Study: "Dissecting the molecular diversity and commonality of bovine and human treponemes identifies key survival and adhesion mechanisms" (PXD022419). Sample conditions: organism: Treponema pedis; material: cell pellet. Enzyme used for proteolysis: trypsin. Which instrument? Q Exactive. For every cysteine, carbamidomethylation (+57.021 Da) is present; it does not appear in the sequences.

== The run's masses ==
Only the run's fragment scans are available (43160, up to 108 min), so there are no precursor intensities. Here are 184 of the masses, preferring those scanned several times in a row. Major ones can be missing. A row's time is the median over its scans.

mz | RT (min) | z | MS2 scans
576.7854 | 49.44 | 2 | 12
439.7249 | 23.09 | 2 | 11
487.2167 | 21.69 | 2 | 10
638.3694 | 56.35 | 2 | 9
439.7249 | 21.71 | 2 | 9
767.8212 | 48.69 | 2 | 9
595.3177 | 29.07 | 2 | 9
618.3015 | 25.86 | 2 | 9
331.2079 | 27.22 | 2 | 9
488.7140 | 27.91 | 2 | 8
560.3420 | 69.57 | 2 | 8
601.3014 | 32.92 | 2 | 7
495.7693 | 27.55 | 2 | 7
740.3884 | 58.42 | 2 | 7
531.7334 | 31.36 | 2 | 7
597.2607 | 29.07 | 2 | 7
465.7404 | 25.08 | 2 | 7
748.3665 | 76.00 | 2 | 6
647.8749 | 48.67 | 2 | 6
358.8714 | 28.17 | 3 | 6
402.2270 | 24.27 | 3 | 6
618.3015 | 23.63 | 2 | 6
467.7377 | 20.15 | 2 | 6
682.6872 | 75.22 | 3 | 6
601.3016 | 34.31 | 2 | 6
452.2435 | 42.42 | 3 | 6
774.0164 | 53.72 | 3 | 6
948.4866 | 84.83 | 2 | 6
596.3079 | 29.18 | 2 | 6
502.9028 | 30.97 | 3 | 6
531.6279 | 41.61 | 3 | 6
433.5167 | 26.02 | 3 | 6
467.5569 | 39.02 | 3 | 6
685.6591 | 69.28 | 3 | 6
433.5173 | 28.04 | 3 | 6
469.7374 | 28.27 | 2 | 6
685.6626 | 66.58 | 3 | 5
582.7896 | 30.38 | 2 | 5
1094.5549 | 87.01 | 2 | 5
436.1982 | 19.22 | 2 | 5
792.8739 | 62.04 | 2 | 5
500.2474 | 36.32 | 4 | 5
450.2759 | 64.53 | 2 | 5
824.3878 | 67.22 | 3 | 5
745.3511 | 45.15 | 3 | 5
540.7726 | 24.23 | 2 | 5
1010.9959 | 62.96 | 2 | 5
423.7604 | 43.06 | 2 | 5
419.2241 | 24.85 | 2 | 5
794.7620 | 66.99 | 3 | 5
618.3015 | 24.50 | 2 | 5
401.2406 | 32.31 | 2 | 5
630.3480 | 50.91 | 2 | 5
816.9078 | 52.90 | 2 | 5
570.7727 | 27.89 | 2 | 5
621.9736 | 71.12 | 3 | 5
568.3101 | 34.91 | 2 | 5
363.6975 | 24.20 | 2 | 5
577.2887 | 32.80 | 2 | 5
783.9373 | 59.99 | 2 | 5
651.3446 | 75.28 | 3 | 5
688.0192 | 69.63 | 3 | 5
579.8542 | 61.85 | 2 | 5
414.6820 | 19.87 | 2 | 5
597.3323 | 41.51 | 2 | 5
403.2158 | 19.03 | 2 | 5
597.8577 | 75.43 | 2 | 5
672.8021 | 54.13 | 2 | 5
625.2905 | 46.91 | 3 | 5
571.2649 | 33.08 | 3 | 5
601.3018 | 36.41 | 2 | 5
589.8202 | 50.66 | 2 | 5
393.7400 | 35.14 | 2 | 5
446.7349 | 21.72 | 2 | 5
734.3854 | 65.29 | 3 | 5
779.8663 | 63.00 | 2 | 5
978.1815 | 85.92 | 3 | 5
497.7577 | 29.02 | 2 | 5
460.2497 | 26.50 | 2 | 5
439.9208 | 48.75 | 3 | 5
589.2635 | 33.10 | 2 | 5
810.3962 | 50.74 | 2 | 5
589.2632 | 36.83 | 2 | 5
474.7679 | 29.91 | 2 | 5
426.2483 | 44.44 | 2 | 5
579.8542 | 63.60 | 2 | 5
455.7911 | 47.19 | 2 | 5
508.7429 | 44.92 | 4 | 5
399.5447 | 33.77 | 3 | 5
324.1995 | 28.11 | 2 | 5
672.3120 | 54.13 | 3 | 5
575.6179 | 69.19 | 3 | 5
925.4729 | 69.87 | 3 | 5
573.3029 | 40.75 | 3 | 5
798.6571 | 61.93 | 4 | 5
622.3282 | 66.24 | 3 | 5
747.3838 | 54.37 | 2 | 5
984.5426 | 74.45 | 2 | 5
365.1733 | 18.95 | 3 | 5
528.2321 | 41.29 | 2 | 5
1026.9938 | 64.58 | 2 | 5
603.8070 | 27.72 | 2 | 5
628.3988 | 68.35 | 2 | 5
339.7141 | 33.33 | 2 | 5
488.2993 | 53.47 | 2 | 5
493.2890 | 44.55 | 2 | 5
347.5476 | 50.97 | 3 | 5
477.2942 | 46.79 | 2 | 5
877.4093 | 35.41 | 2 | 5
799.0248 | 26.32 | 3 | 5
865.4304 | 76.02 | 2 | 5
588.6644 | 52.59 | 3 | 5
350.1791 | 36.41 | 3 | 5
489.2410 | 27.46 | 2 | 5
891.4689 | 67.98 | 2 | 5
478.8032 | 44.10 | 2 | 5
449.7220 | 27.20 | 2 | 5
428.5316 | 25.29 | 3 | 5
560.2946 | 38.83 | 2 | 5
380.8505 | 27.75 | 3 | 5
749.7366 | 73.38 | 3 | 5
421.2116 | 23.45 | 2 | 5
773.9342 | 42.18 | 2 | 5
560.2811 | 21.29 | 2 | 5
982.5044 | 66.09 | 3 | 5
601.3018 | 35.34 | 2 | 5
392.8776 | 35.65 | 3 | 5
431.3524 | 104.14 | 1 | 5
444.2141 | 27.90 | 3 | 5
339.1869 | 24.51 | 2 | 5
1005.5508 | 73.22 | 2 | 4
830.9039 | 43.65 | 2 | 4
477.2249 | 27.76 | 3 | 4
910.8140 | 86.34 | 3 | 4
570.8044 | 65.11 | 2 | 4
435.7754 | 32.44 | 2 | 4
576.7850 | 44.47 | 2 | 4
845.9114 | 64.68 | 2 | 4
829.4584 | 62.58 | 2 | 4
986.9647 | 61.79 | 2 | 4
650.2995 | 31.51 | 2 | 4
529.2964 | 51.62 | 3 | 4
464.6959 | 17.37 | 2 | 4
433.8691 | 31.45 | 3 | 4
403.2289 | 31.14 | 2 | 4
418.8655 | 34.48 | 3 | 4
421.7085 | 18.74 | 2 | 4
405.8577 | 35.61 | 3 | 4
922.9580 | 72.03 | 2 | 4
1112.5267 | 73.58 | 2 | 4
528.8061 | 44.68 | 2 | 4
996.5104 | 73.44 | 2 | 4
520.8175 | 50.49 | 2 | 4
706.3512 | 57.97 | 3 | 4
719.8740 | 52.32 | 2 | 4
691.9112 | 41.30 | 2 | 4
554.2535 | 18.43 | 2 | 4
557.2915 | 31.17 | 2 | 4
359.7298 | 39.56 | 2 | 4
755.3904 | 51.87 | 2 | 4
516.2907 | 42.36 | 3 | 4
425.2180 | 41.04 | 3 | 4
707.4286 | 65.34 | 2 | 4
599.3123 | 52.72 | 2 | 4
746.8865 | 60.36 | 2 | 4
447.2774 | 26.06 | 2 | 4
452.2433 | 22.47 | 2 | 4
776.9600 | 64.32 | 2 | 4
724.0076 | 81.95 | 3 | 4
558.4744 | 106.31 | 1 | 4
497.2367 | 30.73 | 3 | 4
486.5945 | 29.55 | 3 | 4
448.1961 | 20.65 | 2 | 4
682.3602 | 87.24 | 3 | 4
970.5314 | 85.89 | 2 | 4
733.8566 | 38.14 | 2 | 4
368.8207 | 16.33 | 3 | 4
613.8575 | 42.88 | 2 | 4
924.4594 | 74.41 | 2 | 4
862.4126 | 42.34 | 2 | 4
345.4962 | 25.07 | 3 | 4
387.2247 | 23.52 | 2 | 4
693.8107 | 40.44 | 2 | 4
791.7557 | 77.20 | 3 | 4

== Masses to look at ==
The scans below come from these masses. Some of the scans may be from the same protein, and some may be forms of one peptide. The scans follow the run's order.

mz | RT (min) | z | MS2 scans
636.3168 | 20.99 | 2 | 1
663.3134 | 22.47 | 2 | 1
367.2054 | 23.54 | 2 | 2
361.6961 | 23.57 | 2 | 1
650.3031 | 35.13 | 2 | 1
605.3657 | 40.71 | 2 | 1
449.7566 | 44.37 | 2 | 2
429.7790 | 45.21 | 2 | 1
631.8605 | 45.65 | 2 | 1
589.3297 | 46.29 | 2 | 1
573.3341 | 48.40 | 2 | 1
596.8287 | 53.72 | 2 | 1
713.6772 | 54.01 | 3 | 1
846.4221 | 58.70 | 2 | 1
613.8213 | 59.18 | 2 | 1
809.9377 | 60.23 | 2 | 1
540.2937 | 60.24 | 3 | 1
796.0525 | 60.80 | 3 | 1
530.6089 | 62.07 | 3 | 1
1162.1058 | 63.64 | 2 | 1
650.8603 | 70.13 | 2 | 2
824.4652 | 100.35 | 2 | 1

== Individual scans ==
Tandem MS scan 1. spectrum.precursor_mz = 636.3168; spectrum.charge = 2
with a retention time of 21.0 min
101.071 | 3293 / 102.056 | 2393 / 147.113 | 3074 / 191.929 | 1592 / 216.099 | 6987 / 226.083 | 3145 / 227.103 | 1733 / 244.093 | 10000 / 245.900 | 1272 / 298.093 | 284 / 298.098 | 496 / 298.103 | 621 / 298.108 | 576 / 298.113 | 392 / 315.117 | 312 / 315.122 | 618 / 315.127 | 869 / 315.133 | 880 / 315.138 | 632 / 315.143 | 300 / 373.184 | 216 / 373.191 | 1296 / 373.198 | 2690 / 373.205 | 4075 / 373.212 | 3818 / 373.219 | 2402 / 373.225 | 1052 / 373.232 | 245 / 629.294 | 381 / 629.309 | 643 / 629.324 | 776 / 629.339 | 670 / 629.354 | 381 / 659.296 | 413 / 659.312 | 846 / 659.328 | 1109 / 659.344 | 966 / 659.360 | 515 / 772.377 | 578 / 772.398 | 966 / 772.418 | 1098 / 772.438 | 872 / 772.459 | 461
Interpreted peaks: immonium Q (101.071), immonium E (102.056), y(1) (147.113), a(2) (216.099), b(2)-H2O (226.083), internal PE (227.103), b(2) (244.093), b(3)-NH3 (298.103), b(3) (315.133), y(3) (373.205), y(6) (659.328), y(7) (772.418)
Suggested sequence: NEAGQISAQPEK
Match confidence: very high, 99%
Lower-ranked matches: none found

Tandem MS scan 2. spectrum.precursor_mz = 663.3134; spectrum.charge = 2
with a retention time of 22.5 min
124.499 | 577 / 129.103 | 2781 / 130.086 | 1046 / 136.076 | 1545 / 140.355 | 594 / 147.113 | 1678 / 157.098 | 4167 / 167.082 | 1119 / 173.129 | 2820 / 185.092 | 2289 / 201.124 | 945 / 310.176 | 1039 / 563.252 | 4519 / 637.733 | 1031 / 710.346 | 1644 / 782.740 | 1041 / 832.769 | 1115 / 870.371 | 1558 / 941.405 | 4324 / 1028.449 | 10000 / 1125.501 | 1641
Interpreted peaks: y(1)-H2O (129.103), y(1)-NH3 (130.086), immonium Y (136.076), y(1) (147.113), internal SP-CO (157.098), internal SP-H2O (167.082), a(2) (173.129), internal SP (185.092), b(2) (201.124), y(2) (310.176), y(10)++ (563.252), y(6) (710.346), y(7) (870.371), y(8) (941.405), y(9) (1028.449), y(10) (1125.501)
Suggested sequence: LSPSACNSQAYK
Match confidence: very high, 99%
Lower-ranked matches: none found

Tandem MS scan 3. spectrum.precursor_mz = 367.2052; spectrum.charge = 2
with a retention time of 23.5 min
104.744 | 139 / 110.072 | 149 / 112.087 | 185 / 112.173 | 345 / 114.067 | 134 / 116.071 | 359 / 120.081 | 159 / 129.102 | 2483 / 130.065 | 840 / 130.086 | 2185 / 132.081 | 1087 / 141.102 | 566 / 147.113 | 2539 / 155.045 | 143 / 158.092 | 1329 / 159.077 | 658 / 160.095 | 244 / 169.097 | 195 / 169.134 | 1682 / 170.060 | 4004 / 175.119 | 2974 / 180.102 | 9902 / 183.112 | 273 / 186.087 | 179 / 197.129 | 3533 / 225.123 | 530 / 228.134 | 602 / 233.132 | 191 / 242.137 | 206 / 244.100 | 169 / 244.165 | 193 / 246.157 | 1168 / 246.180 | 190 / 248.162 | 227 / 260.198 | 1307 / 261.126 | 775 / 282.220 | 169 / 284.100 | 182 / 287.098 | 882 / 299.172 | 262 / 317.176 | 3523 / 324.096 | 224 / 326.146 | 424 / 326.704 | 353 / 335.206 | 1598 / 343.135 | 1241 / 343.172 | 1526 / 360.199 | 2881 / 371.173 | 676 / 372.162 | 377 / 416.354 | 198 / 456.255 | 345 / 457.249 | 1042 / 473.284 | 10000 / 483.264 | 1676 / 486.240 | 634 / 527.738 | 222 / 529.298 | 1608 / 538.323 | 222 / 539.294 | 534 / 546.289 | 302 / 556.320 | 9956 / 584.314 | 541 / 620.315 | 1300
Interpreted peaks: immonium R-NH3 (112.087), y(1)-NH3 (158.092), y(1) (175.119), b(2)-CH4SO (197.129), internal GAV (228.134), a(2) (233.132), y(2) (246.157), b(2) (261.126), internal GAVA (299.172), precursor-CH4SO++ (335.206), b(4)-H2O (371.173), y(5)-NH3 (456.255), y(5) (473.284), y(6)-CH4SO (556.320), y(6) (620.315)
Suggested sequence: IM[+15.9949]GAVAR
Match confidence: low, 55%
Lower-ranked matches: none of these, low, 45%

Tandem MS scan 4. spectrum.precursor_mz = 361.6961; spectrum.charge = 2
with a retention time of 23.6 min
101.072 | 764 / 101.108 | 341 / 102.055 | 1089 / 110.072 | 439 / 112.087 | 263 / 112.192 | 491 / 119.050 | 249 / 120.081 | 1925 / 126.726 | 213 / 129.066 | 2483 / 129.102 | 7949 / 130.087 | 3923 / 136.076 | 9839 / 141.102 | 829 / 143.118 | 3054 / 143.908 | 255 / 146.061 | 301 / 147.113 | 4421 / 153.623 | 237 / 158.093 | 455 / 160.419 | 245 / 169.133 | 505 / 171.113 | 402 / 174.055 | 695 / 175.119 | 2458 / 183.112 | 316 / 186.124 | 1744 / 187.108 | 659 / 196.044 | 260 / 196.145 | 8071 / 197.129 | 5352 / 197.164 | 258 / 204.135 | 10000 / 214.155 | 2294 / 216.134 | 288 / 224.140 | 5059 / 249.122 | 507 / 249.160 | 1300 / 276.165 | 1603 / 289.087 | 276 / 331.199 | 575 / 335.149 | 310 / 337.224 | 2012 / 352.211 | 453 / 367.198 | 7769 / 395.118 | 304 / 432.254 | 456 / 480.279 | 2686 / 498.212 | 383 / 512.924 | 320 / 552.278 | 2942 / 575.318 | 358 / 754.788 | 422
Interpreted peaks: no ion series assigned
Suggested sequence: unknown

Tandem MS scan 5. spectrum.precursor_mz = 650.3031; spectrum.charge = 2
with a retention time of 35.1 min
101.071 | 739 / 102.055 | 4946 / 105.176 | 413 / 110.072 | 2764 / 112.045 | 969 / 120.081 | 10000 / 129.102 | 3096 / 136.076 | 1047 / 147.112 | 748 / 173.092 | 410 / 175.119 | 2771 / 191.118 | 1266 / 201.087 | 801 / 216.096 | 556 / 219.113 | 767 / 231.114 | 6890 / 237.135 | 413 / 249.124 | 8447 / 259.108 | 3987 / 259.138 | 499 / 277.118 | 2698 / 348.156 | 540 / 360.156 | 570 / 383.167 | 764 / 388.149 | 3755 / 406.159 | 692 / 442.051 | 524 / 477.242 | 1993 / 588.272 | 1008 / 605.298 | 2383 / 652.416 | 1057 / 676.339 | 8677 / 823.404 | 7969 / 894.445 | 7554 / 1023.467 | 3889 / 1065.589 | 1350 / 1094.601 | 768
Interpreted peaks: immonium Q (101.071), a(1) (102.055), immonium F (120.081), internal EA-CO (173.092), y(1) (175.119), internal AF-CO (191.118), internal EA (201.087), internal QS (216.096), internal AF (219.113), a(2) (249.124), b(2)-H2O (259.108), y(2)-NH3 (259.138), b(2) (277.118), internal FEA (348.156), b(3)-H2O (388.149), b(3) (406.159), y(4) (477.242), y(5)-NH3 (588.272), y(5) (605.298), y(6) (676.339), y(7) (823.404), y(8) (894.445), y(9) (1023.467)
Suggested sequence: EFEAFAQSNTR
Match confidence: very high, 99%
Lower-ranked matches: none found

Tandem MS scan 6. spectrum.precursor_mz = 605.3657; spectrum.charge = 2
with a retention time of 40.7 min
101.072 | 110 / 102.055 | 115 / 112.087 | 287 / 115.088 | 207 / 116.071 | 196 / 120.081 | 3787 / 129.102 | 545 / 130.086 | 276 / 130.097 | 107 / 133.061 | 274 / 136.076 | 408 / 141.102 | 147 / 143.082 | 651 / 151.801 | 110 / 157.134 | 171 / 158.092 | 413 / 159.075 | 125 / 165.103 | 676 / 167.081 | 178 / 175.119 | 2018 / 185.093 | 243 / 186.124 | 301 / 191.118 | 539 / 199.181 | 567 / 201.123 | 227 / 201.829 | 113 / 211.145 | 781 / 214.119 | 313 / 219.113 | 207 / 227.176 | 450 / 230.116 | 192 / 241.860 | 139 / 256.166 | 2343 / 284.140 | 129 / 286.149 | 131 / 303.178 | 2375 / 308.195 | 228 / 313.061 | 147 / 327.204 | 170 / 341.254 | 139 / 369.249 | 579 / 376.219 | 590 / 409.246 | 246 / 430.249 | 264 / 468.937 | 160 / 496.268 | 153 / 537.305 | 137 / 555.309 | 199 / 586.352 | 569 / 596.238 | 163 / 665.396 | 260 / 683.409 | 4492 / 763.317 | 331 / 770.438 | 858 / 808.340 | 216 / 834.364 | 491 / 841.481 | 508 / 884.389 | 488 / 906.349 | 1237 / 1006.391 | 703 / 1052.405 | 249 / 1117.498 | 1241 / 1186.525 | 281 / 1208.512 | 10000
Interpreted peaks: immonium Q (101.072), a(2) (115.088), y(1)-H2O (129.102), y(1)-NH3 (130.086), b(2) (143.082), b(3) (256.166), internal PPL (308.195), a(4) (341.254), b(4) (369.249), y(3) (376.219), internal PPLT (409.246), internal PPLTQ (537.305), y(5) (586.352), y(6)-H2O (665.396), y(6) (683.409), y(7) (770.438), y(8) (841.481)
Suggested sequence: AALLASPPLTQK
Match confidence: very high, 99%
Lower-ranked matches: none found

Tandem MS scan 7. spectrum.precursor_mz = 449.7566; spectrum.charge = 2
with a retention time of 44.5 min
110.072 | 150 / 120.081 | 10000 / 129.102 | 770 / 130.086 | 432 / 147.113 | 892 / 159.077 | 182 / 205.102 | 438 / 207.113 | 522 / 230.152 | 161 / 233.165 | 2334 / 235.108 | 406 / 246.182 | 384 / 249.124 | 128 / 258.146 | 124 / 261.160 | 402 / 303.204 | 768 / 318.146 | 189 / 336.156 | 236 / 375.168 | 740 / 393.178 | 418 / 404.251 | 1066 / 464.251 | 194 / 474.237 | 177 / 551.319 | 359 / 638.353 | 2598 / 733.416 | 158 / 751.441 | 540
Interpreted peaks: immonium F (120.081), y(1)-H2O (129.102), y(1)-NH3 (130.086), y(1) (147.113), a(2) (233.165), y(2)-NH3 (258.146), b(2) (261.160), y(4) (551.319), y(5) (638.353), y(6) (751.441)
Suggested sequence: FLSYLQK
Match confidence: moderate, 80%
Lower-ranked matches: none of these, very low, 20%

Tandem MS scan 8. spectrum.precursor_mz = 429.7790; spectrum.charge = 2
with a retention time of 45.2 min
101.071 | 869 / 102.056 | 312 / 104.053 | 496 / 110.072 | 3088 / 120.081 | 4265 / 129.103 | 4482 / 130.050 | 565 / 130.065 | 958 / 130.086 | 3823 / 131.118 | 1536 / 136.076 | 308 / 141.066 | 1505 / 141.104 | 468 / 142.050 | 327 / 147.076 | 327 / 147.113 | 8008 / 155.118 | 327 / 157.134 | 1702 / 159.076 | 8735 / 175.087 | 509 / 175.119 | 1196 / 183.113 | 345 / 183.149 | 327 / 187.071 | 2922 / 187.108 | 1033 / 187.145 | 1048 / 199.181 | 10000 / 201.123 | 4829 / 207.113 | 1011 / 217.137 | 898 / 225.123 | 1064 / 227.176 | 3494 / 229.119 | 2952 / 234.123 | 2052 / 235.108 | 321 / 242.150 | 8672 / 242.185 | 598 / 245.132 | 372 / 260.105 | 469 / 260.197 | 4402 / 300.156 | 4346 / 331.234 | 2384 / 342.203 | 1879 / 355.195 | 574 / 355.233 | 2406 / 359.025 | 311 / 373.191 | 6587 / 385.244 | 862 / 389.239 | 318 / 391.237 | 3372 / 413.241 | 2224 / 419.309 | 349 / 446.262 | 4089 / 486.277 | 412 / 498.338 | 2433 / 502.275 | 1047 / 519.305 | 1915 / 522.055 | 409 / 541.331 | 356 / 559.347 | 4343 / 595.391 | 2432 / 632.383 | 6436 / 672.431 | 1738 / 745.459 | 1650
Interpreted peaks: immonium Q (101.071), immonium M (104.053), y(1)-H2O (129.103), y(1)-NH3 (130.086), y(1) (147.113), a(2) (199.181), b(2) (227.176), y(2)-H2O (242.185), y(2) (260.197), internal ILQ (355.233), internal LQM (373.191), y(3) (391.237), internal ILQM (486.277), y(4)-NH3 (502.275), y(5) (632.383), y(6) (745.459)
Suggested sequence: IILQMLK
Match confidence: low, 50%
Lower-ranked matches: IILQMIK, low, 50%
Mass alone cannot separate the I and L versions.
Looks chimeric with: DALIDAIK [z=2] - b(2) (187.071), b(3) (300.156), y(3) (331.234), b(4) (413.241), y(4) (446.262), y(5) (559.347), y(6) (672.431)

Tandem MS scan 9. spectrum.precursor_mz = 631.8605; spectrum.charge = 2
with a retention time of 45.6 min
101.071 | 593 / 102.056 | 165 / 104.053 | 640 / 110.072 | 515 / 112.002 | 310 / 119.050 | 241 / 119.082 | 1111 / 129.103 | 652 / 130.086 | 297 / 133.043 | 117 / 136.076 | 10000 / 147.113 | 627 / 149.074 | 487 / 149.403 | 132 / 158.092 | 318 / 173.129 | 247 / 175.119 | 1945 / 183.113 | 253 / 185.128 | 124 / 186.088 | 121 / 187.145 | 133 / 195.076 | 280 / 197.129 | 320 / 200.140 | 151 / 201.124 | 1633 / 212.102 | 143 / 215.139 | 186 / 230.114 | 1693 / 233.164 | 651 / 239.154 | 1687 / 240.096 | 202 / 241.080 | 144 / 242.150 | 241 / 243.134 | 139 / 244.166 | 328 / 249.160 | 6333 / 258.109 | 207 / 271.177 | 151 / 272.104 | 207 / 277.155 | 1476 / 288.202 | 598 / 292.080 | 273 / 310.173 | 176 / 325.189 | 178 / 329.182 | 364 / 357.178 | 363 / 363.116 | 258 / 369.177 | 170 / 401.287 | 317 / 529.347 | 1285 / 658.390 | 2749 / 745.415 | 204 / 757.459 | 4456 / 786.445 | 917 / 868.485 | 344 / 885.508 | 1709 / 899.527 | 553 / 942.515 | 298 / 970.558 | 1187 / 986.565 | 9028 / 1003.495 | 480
Interpreted peaks: immonium Q (101.071), immonium E (102.056), immonium Y (136.076), y(1)-NH3 (158.092), y(1) (175.119), internal IT-CO (187.145), internal IT-H2O (197.129), internal TQ-H2O (212.102), internal IT (215.139), internal TQ (230.114), internal QI (242.150), a(2) (249.160), internal EQ (258.109), y(2)-NH3 (271.177), b(2) (277.155), y(2) (288.202), internal TQV (329.182), internal QVE (357.178), y(3) (401.287), y(4) (529.347), y(5) (658.390), y(6) (757.459), y(7)-NH3 (868.485), y(8) (986.565)
Suggested sequence: YITQVEQIIR
Match confidence: very high, 99%
Lower-ranked matches: none found

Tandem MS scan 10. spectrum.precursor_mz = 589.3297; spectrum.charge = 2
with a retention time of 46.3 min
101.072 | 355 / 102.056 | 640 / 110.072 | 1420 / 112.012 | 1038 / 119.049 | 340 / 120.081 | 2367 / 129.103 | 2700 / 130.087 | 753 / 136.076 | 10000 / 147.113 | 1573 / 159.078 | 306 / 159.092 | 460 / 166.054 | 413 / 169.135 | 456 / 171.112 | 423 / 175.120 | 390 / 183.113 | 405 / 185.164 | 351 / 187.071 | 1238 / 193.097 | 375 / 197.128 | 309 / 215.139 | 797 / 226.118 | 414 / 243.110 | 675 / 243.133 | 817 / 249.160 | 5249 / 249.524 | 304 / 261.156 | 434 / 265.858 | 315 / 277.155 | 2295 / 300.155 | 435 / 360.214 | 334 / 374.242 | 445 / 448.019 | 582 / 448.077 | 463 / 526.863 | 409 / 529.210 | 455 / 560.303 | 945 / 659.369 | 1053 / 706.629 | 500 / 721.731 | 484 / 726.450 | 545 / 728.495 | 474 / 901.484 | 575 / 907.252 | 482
Interpreted peaks: immonium E (102.056), y(1)-H2O (129.103), y(1)-NH3 (130.087), immonium Y (136.076), y(1) (147.113), internal GE (187.071), internal LE-CO (215.139), internal LE (243.133), a(2) (249.160), y(2) (261.156), b(2) (277.155), internal GEL (300.155), y(3) (374.242), y(5) (560.303), y(6) (659.369)
Suggested sequence: LYLEVGELNK
Match confidence: very high, 99%
Lower-ranked matches: none found

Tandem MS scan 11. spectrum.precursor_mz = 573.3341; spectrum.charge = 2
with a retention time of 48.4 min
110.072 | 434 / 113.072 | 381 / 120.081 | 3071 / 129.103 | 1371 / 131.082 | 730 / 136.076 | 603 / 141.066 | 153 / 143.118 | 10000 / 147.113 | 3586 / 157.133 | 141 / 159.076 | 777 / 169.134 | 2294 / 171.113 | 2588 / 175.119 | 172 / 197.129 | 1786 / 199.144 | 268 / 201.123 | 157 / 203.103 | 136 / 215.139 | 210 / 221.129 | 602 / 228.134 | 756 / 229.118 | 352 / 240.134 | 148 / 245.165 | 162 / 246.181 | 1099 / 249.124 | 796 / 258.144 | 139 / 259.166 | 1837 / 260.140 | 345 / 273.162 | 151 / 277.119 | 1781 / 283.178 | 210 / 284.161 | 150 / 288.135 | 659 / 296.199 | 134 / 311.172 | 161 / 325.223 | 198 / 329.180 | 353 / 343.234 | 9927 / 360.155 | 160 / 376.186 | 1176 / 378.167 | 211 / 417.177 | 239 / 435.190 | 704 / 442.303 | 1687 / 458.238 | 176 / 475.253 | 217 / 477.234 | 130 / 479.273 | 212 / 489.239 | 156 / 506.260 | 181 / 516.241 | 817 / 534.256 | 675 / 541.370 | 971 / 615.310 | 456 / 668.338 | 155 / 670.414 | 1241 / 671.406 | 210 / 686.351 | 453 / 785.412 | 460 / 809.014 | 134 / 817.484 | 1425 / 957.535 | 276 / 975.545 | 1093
Interpreted peaks: immonium F (120.081), y(1)-H2O (129.103), internal GT-CO (131.082), internal GT-H2O (141.066), a(2) (143.118), y(1) (147.113), internal GT (159.076), internal VP-CO (169.134), b(2) (171.113), internal VP (197.129), internal VV (199.144), internal EV-CO (201.123), internal TF-CO (221.129), b(3) (228.134), internal EV (229.118), y(2) (246.181), internal TF (249.124), internal FE (277.119), internal VVP (296.199), b(4)-H2O (311.172), y(3)-H2O (325.223), b(4) (329.180), y(3) (343.234), internal TFE-H2O (360.155), internal FEV (376.186), internal TFE (378.167), internal GTFE (435.190), y(4) (442.303), b(5)-H2O (458.238), internal FEVV (475.253), internal TFEV (477.234), y(9)-H2O++ (479.273), y(5) (541.370), y(6) (670.414), b(7)-H2O (686.351), b(8)-H2O (785.412), y(7) (817.484), y(9)-H2O (957.535), y(9) (975.545)
Suggested sequence: GLGTFEVVPVK
Match confidence: very high, 99%
Lower-ranked matches: none found

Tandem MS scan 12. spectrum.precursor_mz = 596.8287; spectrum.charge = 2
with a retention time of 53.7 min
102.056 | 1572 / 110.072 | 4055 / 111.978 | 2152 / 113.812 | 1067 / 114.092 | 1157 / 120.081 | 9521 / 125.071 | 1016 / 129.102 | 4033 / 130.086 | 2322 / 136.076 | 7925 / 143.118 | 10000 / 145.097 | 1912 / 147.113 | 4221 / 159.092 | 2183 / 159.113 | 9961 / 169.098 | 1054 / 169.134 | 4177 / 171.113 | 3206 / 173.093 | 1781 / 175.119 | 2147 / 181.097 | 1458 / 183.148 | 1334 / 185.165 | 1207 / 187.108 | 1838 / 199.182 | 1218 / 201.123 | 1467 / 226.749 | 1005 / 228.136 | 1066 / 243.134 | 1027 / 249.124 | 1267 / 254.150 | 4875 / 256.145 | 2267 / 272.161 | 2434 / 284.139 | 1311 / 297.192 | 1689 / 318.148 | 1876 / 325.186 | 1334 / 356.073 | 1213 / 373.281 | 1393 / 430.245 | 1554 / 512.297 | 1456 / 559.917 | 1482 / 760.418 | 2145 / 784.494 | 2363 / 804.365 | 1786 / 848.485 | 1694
Interpreted peaks: no ion series assigned
Suggested sequence: none found

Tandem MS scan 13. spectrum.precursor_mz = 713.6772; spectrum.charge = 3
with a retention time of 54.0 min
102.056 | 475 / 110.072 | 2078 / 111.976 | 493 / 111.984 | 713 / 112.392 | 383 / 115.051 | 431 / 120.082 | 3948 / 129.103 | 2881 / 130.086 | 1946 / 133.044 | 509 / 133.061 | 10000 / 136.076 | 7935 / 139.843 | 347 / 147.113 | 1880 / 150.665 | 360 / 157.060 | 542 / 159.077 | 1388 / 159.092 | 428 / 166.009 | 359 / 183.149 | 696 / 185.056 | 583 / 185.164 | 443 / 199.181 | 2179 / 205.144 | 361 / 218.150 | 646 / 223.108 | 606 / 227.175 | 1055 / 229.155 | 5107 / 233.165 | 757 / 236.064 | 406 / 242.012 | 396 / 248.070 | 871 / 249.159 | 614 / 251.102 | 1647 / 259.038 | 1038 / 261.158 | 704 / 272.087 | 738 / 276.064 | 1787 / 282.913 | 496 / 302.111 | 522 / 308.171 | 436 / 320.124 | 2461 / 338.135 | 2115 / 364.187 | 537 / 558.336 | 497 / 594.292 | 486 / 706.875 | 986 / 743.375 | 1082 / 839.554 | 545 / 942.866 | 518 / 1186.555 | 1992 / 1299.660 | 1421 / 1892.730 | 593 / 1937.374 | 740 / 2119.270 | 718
Interpreted peaks: immonium E (102.056), immonium F (120.082), y(1)-H2O (129.103), y(1)-NH3 (130.086), immonium C(cam) (133.044), immonium Y (136.076), y(1) (147.113), y(2) (218.150), a(2) (248.070), b(2) (276.064), internal SSY-H2O (320.124), internal SSY (338.135), internal SYI (364.187), y(12)++ (706.875), y(6) (743.375), y(11) (1299.660)
Suggested sequence: DCSSYILIAEDKYNFTAK picked at isotope +1
Match confidence: high, 90%
Lower-ranked matches: none found

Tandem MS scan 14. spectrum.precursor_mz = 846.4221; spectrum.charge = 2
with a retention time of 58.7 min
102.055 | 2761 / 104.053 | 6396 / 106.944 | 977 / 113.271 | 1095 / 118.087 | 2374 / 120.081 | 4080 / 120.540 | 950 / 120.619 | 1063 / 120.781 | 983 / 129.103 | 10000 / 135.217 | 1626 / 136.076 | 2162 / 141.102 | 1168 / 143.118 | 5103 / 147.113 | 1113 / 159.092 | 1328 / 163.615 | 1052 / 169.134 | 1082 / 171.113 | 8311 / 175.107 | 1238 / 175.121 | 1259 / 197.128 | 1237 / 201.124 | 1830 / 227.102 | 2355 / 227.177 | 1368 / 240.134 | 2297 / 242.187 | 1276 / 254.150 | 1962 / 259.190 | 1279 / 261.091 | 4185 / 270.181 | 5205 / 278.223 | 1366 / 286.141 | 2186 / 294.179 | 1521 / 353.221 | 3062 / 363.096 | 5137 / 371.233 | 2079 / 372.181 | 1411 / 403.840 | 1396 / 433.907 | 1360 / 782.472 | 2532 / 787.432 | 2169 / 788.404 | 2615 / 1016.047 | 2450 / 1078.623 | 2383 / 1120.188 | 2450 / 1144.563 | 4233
Interpreted peaks: immonium E (102.055), immonium M (104.053), y(1) (118.087), y(2) (175.107), b(2) (242.187), y(3)-H2O (286.141), b(3)-H2O (353.221), internal CSD (363.096), b(3) (371.233), b(7) (782.472), b(10) (1144.563)
Suggested sequence: IKELQAVCSDLMEGV
Match confidence: high, 90%
Lower-ranked matches: none found

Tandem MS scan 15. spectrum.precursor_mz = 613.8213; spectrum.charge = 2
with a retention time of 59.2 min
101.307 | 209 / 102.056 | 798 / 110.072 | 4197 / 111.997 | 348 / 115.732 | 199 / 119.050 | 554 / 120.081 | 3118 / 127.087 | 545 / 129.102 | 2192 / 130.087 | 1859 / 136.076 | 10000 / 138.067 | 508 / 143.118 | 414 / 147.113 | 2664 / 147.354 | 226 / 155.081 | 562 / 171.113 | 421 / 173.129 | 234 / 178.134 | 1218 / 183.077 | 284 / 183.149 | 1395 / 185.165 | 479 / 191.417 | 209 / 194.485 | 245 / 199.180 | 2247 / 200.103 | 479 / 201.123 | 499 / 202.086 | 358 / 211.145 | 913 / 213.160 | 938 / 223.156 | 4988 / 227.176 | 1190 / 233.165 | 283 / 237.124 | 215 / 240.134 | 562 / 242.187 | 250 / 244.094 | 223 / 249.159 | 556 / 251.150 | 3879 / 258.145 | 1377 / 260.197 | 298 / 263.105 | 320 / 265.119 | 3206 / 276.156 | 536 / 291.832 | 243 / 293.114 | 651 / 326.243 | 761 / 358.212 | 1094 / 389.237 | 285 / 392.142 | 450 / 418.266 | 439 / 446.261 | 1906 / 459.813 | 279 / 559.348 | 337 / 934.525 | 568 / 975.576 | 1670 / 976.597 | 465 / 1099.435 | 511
Interpreted peaks: immonium E (102.056), immonium F (120.081), y(1)-H2O (129.102), y(1)-NH3 (130.087), immonium Y (136.076), internal IG-CO (143.118), y(1) (147.113), internal IG (171.113), internal LI-CO (199.180), internal LI (227.176), y(2)-H2O (258.145), internal FD (263.105), a(2) (265.119), y(2) (276.156), b(2) (293.114), y(3) (389.237), y(4) (446.261), y(5) (559.348), y(8) (934.525)
Suggested sequence: YEFDLIGLEK
Match confidence: very high, 99%
Lower-ranked matches: none found

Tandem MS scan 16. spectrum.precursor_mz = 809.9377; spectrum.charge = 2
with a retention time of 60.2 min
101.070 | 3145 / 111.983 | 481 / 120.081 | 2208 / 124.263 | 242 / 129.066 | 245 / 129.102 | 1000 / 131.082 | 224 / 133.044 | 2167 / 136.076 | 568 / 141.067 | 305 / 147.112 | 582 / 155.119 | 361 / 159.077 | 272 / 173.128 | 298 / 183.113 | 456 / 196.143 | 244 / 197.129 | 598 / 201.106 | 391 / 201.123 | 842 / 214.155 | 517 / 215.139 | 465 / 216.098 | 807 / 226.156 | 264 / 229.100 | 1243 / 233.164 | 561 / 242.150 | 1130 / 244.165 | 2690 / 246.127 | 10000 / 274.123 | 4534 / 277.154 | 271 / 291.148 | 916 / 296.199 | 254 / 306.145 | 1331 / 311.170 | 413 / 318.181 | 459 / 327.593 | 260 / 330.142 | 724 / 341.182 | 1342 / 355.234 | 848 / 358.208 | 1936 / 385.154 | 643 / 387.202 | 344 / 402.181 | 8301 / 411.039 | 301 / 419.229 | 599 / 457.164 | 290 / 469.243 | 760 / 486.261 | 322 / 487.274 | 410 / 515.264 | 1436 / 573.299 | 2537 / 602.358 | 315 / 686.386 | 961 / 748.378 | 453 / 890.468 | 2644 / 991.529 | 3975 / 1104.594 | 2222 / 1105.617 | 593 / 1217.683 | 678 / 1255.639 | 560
Interpreted peaks: immonium Q (101.070), immonium F (120.081), y(1)-H2O (129.102), internal TG-CO (131.082), a(1) (133.044), internal TG-H2O (141.067), y(1) (147.112), internal TG (159.077), internal IS-CO (173.128), internal IS-H2O (183.113), internal LT-H2O (197.129), internal IS (201.123), internal LQ-CO (214.155), internal LT (215.139), internal SQ (216.098), y(2)-H2O (226.156), internal LQ (242.150), y(2) (244.165), a(2) (246.127), b(2) (274.123), internal TGF (306.145), internal GFI (318.181), internal SQN (330.142), y(3)-NH3 (341.182), internal LQL (355.234), y(3) (358.208), b(3)-NH3 (385.154), b(3) (402.181), internal LTGF (419.229), y(4)-NH3 (469.243), y(4) (486.261), b(4) (515.264), y(5) (573.299), y(6) (686.386), y(8) (890.468), y(9) (991.529), y(10) (1104.594), y(11) (1217.683)
Suggested sequence: CLQLLTGFISQNPK
Match confidence: very high, 99%
Lower-ranked matches: none found

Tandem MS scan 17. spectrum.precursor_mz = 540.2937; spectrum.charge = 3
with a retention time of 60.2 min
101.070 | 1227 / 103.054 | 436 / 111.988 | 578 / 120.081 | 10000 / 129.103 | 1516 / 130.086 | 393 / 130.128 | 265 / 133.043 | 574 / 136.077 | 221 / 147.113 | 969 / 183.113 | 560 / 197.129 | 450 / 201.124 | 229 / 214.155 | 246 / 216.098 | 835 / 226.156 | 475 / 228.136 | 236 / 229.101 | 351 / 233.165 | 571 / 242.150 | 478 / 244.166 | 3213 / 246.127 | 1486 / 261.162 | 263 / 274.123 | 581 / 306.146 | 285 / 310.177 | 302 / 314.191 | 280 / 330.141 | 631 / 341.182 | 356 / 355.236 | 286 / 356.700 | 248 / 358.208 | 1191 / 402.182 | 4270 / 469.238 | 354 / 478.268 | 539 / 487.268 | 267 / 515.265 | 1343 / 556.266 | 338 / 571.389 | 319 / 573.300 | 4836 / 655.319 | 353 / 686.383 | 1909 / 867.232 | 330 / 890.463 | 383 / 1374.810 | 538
Same neutral mass as scan 16, at another charge and at about the same time. Recurring here: scan 16's b(3), b(4), y(1), y(2), y(3), y(5), y(6) and y(8).
Interpreted peaks: immonium Q (101.070), immonium F (120.081), y(1)-H2O (129.103), y(1)-NH3 (130.086), a(1) (133.043), y(1) (147.113), internal IS-H2O (183.113), internal IS (201.124), internal LQ-CO (214.155), internal SQ (216.098), y(2)-H2O (226.156), internal FI-CO (233.165), internal LQ (242.150), y(2) (244.166), a(2) (246.127), internal FI (261.162), b(2) (274.123), internal TGF (306.146), internal SQN (330.141), y(3)-NH3 (341.182), internal LQL (355.236), y(3) (358.208), b(3) (402.182), y(4)-NH3 (469.238), a(4) (487.268), b(4) (515.265), y(5)-NH3 (556.266), y(5) (573.300), y(6) (686.383), y(8) (890.463)
Suggested sequence: CLQLLTGFISQNPK
Match confidence: very high, 99%
Lower-ranked matches: none found

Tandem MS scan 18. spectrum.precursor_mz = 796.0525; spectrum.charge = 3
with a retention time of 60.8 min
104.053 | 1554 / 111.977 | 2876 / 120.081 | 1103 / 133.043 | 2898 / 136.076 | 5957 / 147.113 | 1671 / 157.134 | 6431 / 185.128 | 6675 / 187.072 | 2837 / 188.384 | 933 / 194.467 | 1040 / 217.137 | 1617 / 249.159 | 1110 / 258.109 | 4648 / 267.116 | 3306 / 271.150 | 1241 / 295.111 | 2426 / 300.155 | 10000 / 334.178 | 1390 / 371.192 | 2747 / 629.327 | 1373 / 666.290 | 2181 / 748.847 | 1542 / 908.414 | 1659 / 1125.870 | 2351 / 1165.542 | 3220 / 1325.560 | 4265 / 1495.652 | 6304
Interpreted peaks: immonium M (104.053), immonium C(cam) (133.043), immonium Y (136.076), y(1) (147.113), a(2) (157.134), b(2) (185.128), internal AD (187.072), internal ADA (258.109), internal MY-CO (267.116), internal NR (271.150), internal MY (295.111), b(3) (300.155), internal YLG (334.178), b(4) (371.192), y(9) (1165.542), y(10) (1325.560)
Suggested sequence: IADALMYLGICYQNMNRPDK
Match confidence: high, 90%
Lower-ranked matches: none found

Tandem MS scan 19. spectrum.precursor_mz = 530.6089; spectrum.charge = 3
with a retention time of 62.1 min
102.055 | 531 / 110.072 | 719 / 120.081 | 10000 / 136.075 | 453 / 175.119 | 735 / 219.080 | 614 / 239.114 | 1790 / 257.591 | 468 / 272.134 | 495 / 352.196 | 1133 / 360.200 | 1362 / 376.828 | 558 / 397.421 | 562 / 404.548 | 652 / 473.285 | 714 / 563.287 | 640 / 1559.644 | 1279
Interpreted peaks: immonium E (102.055), immonium H (110.072), immonium F (120.081), y(1) (175.119), b(2) (239.114), y(2)-NH3 (272.134), b(3) (352.196), y(3) (360.200), y(4) (473.285)
Suggested sequence: THIIDFFNELANR
Match confidence: high, 90%
Lower-ranked matches: none found

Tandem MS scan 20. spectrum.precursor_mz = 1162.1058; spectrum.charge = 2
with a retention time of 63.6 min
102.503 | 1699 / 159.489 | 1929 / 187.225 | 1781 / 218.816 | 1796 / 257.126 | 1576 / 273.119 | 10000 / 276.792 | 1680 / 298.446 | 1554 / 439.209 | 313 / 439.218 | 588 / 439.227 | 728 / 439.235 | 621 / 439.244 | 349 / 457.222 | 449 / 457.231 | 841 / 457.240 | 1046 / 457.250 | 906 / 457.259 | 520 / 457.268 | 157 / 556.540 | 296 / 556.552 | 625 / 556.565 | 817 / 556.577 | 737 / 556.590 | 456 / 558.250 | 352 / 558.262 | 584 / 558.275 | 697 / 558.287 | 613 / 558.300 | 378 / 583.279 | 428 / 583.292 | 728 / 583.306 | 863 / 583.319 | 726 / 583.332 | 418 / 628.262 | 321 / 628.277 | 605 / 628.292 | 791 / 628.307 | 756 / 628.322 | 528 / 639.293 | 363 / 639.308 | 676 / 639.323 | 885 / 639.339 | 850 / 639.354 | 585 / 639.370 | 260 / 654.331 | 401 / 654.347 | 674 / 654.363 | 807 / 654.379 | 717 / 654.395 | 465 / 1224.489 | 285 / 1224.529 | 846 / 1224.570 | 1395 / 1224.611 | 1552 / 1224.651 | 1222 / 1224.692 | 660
Interpreted peaks: internal GAQ (257.126), b(3) (273.119), b(5)-H2O (439.227), b(5) (457.240), y(5) (639.339), b(7)-NH3 (654.347), y(11) (1224.611)
Suggested sequence: TGNIALTSIDIETGAQVTDYIK
Match confidence: low, 60%
Lower-ranked matches: none of these, low, 40%

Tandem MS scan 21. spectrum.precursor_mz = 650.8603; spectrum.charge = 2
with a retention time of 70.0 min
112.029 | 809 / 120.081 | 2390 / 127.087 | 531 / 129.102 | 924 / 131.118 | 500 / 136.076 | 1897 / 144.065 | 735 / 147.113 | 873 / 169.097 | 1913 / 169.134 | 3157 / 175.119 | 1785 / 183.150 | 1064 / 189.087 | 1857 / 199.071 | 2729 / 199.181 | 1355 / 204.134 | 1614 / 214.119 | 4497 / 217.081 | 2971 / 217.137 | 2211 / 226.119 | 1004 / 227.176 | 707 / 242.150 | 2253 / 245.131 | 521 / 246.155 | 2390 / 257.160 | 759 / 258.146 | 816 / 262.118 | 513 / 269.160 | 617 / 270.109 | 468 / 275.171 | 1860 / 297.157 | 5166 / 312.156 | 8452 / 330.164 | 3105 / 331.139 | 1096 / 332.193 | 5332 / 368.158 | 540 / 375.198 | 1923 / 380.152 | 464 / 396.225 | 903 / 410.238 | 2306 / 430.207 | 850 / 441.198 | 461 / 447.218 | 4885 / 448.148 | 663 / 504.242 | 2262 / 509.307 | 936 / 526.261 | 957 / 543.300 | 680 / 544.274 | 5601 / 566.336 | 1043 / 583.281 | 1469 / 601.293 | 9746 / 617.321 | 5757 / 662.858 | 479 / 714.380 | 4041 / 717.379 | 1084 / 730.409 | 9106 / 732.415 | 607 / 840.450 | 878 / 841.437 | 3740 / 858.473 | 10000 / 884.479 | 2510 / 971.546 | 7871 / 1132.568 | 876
Interpreted peaks: y(1) (175.119), a(2) (189.087), b(2)-H2O (199.071), internal LL-CO (199.181), b(2) (217.081), internal LL (227.176), internal LQ (242.150), y(2) (246.155), b(3)-H2O (312.156), b(3) (330.164), y(3) (375.198), y(4) (504.242), y(5) (617.321), y(6) (730.409), y(7)-H2O (840.450), y(7)-NH3 (841.437), y(7) (858.473), y(8) (971.546)
Suggested sequence: DTLLQIIEEAR
Match confidence: very high, 99%
Lower-ranked matches: none found

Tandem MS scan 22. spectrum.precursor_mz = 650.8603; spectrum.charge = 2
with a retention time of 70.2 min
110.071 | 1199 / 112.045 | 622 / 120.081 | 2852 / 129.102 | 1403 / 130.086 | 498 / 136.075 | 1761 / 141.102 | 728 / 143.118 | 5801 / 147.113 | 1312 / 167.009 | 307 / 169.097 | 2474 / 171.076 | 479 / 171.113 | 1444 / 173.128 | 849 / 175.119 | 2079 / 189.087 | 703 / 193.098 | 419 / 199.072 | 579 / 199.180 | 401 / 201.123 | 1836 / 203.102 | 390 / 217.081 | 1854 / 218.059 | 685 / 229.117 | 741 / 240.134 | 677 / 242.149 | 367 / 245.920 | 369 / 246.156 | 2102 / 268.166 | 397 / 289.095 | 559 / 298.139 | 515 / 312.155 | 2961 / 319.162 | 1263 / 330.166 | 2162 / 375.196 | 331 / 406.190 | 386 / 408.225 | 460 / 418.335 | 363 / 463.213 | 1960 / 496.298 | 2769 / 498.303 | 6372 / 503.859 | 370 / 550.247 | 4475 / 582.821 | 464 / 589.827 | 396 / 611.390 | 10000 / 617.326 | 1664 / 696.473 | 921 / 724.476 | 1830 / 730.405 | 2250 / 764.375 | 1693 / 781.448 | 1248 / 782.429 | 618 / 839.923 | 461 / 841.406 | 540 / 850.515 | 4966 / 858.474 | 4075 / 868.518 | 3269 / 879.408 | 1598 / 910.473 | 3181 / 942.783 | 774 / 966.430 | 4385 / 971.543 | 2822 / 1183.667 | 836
The same precursor as scan 21 and at about the same time. Shared peaks include that scan's b(3), y(1), y(2), y(3), y(5), y(6), y(7) and y(8).
Interpreted peaks: y(1) (175.119), a(2) (189.087), b(2)-H2O (199.072), b(2) (217.081), y(2) (246.156), b(3)-H2O (312.155), b(3) (330.166), y(3) (375.196), y(5) (617.326), y(6) (730.405), y(7) (858.474), y(8) (971.543)
Suggested sequence: DTLLQIIEEAR
Match confidence: very high, 99%
Lower-ranked matches: none found
Looks chimeric with: RLIDLIGSLSDLTSGSGDK [z=3] - y(1) (147.113), y(3) (319.162), y(4) (406.190), y(5) (463.213), b(4) (498.303), y(6) (550.247), b(5) (611.390), b(6) (724.476), y(8) (764.375), b(8) (868.518), y(9) (879.408), y(10) (966.430), b(11) (1183.667)

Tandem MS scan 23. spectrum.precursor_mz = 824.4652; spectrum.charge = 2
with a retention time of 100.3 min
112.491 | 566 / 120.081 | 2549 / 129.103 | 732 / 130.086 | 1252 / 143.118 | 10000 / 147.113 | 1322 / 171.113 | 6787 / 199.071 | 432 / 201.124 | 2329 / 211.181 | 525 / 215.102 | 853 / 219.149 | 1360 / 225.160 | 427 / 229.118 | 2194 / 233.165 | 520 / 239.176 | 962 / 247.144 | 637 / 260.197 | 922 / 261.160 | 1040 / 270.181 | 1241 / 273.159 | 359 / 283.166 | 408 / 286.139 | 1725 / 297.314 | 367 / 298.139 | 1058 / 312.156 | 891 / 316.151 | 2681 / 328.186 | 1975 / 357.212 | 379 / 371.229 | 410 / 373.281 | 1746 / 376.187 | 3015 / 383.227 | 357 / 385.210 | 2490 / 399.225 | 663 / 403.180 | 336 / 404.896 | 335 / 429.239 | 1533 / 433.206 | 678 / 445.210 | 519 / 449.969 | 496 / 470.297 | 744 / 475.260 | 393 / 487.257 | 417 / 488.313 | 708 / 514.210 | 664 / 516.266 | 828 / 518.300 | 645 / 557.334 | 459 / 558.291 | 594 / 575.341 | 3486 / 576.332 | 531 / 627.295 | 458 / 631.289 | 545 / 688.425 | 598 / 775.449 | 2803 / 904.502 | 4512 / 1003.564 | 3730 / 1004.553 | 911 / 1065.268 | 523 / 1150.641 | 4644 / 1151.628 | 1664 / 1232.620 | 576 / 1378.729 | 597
Interpreted peaks: immonium F (120.081), y(1)-H2O (129.103), y(1)-NH3 (130.086), a(2) (143.118), y(1) (147.113), b(2) (171.113), internal SI (201.124), internal VD (215.102), internal FV-CO (219.149), internal DL (229.118), internal LF-CO (233.165), internal FV (247.144), y(2) (260.197), internal LF (261.160), b(3) (270.181), internal VES-H2O (298.139), internal VES (316.151), internal IVD (328.186), a(4) (357.212), y(3) (373.281), internal DLF (376.187), b(4) (385.210), internal SISD (403.180), y(4)-H2O (470.297), y(4) (488.313), y(5)-H2O (557.334), y(5) (575.341), y(6) (688.425), y(7) (775.449), y(8) (904.502), y(9) (1003.564), y(10) (1150.641), y(12) (1378.729)
Suggested sequence: GIVDLFVESISDLLK
Match confidence: very high, 99%
Lower-ranked matches: none found

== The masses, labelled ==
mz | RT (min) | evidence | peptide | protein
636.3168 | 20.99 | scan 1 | NEAGQISAQPEK | Cyclic nucleotide-binding protein (S6A1K9)
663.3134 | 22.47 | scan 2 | LSPSACNSQAYK | Nitroreductase (S5ZL35)
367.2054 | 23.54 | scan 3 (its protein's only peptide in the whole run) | IM[+15.9949]GAVAR (uncertain) | Pyruvate kinase (A0AA87NN21), if the peptide is right (rests on one peptide)
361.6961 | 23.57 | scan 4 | not assigned | -
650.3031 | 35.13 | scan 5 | EFEAFAQSNTR | Cyclic nucleotide-binding protein (S6A1K9)
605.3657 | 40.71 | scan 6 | AALLASPPLTQK | Cyclic nucleotide-binding protein (S6A1K9)
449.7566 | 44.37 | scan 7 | FLSYLQK (uncertain) | Uncharacterized protein (S6A8H0), if the peptide is right
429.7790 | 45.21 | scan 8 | IILQMLK (I or L uncertain) | Cyclic nucleotide-binding protein (S6A1K9)
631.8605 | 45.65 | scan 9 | YITQVEQIIR | Cyclic nucleotide-binding protein (S6A1K9)
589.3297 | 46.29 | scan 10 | LYLEVGELNK | Uncharacterized protein (S6A8H0)
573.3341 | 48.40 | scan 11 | GLGTFEVVPVK | HU family DNA-binding protein (S6A8J1)
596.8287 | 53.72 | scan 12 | not assigned | -
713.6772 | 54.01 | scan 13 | DCSSYILIAEDKYNFTAK picked at isotope +1 | Nitroreductase (S5ZL35)
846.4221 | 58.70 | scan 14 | IKELQAVCSDLMEGV | Cyclic nucleotide-binding protein (S6A1K9)
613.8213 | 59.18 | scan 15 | YEFDLIGLEK | Uncharacterized protein (S6A8H0)
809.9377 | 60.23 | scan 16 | CLQLLTGFISQNPK | Cyclic nucleotide-binding protein (S6A1K9)
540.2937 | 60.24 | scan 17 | CLQLLTGFISQNPK | Cyclic nucleotide-binding protein (S6A1K9)
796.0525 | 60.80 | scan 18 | IADALMYLGICYQNMNRPDK | Cyclic nucleotide-binding protein (S6A1K9)
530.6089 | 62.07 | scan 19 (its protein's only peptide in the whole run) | THIIDFFNELANR | Methyltransferase domain-containing protein (S6A130) (rests on one peptide)
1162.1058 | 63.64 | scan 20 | TGNIALTSIDIETGAQVTDYIK (uncertain) | Cyclic nucleotide-binding protein (S6A1K9), if the peptide is right
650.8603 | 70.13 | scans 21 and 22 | DTLLQIIEEAR | Nitroreductase (S5ZL35)
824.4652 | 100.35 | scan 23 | GIVDLFVESISDLLK | HU family DNA-binding protein (S6A8J1)

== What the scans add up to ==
- Scans 1, 5, 6, 8, 9, 14, 16, 17 and 18: 8 peptides of Cyclic nucleotide-binding protein (TPE_2294, S6A1K9, Treponema pedis). These scans cover residues 84-101, 162-171, 188-199, 264-277, 281-300 and 308-334 of its 334 residues. Scan 20 may belong here too.
- Scans 2, 13, 21 and 22: 3 peptides of Nitroreductase (TPE_0786, S5ZL35, Treponema pedis). These scans cover residues 25-47 and 73-90 of its 174 residues.
- Scans 10 and 15: 2 peptides of Uncharacterized protein (TPE_1319, S6A8H0, Treponema pedis). These scans cover residues 92-101 and 152-161 of its 206 residues. Scan 7 may belong here too.
- Scans 11 and 23: 2 peptides of HU family DNA-binding protein (TPE_1424, S6A8J1, Treponema pedis). These scans cover residues 48-62 and 71-81 of its 124 residues.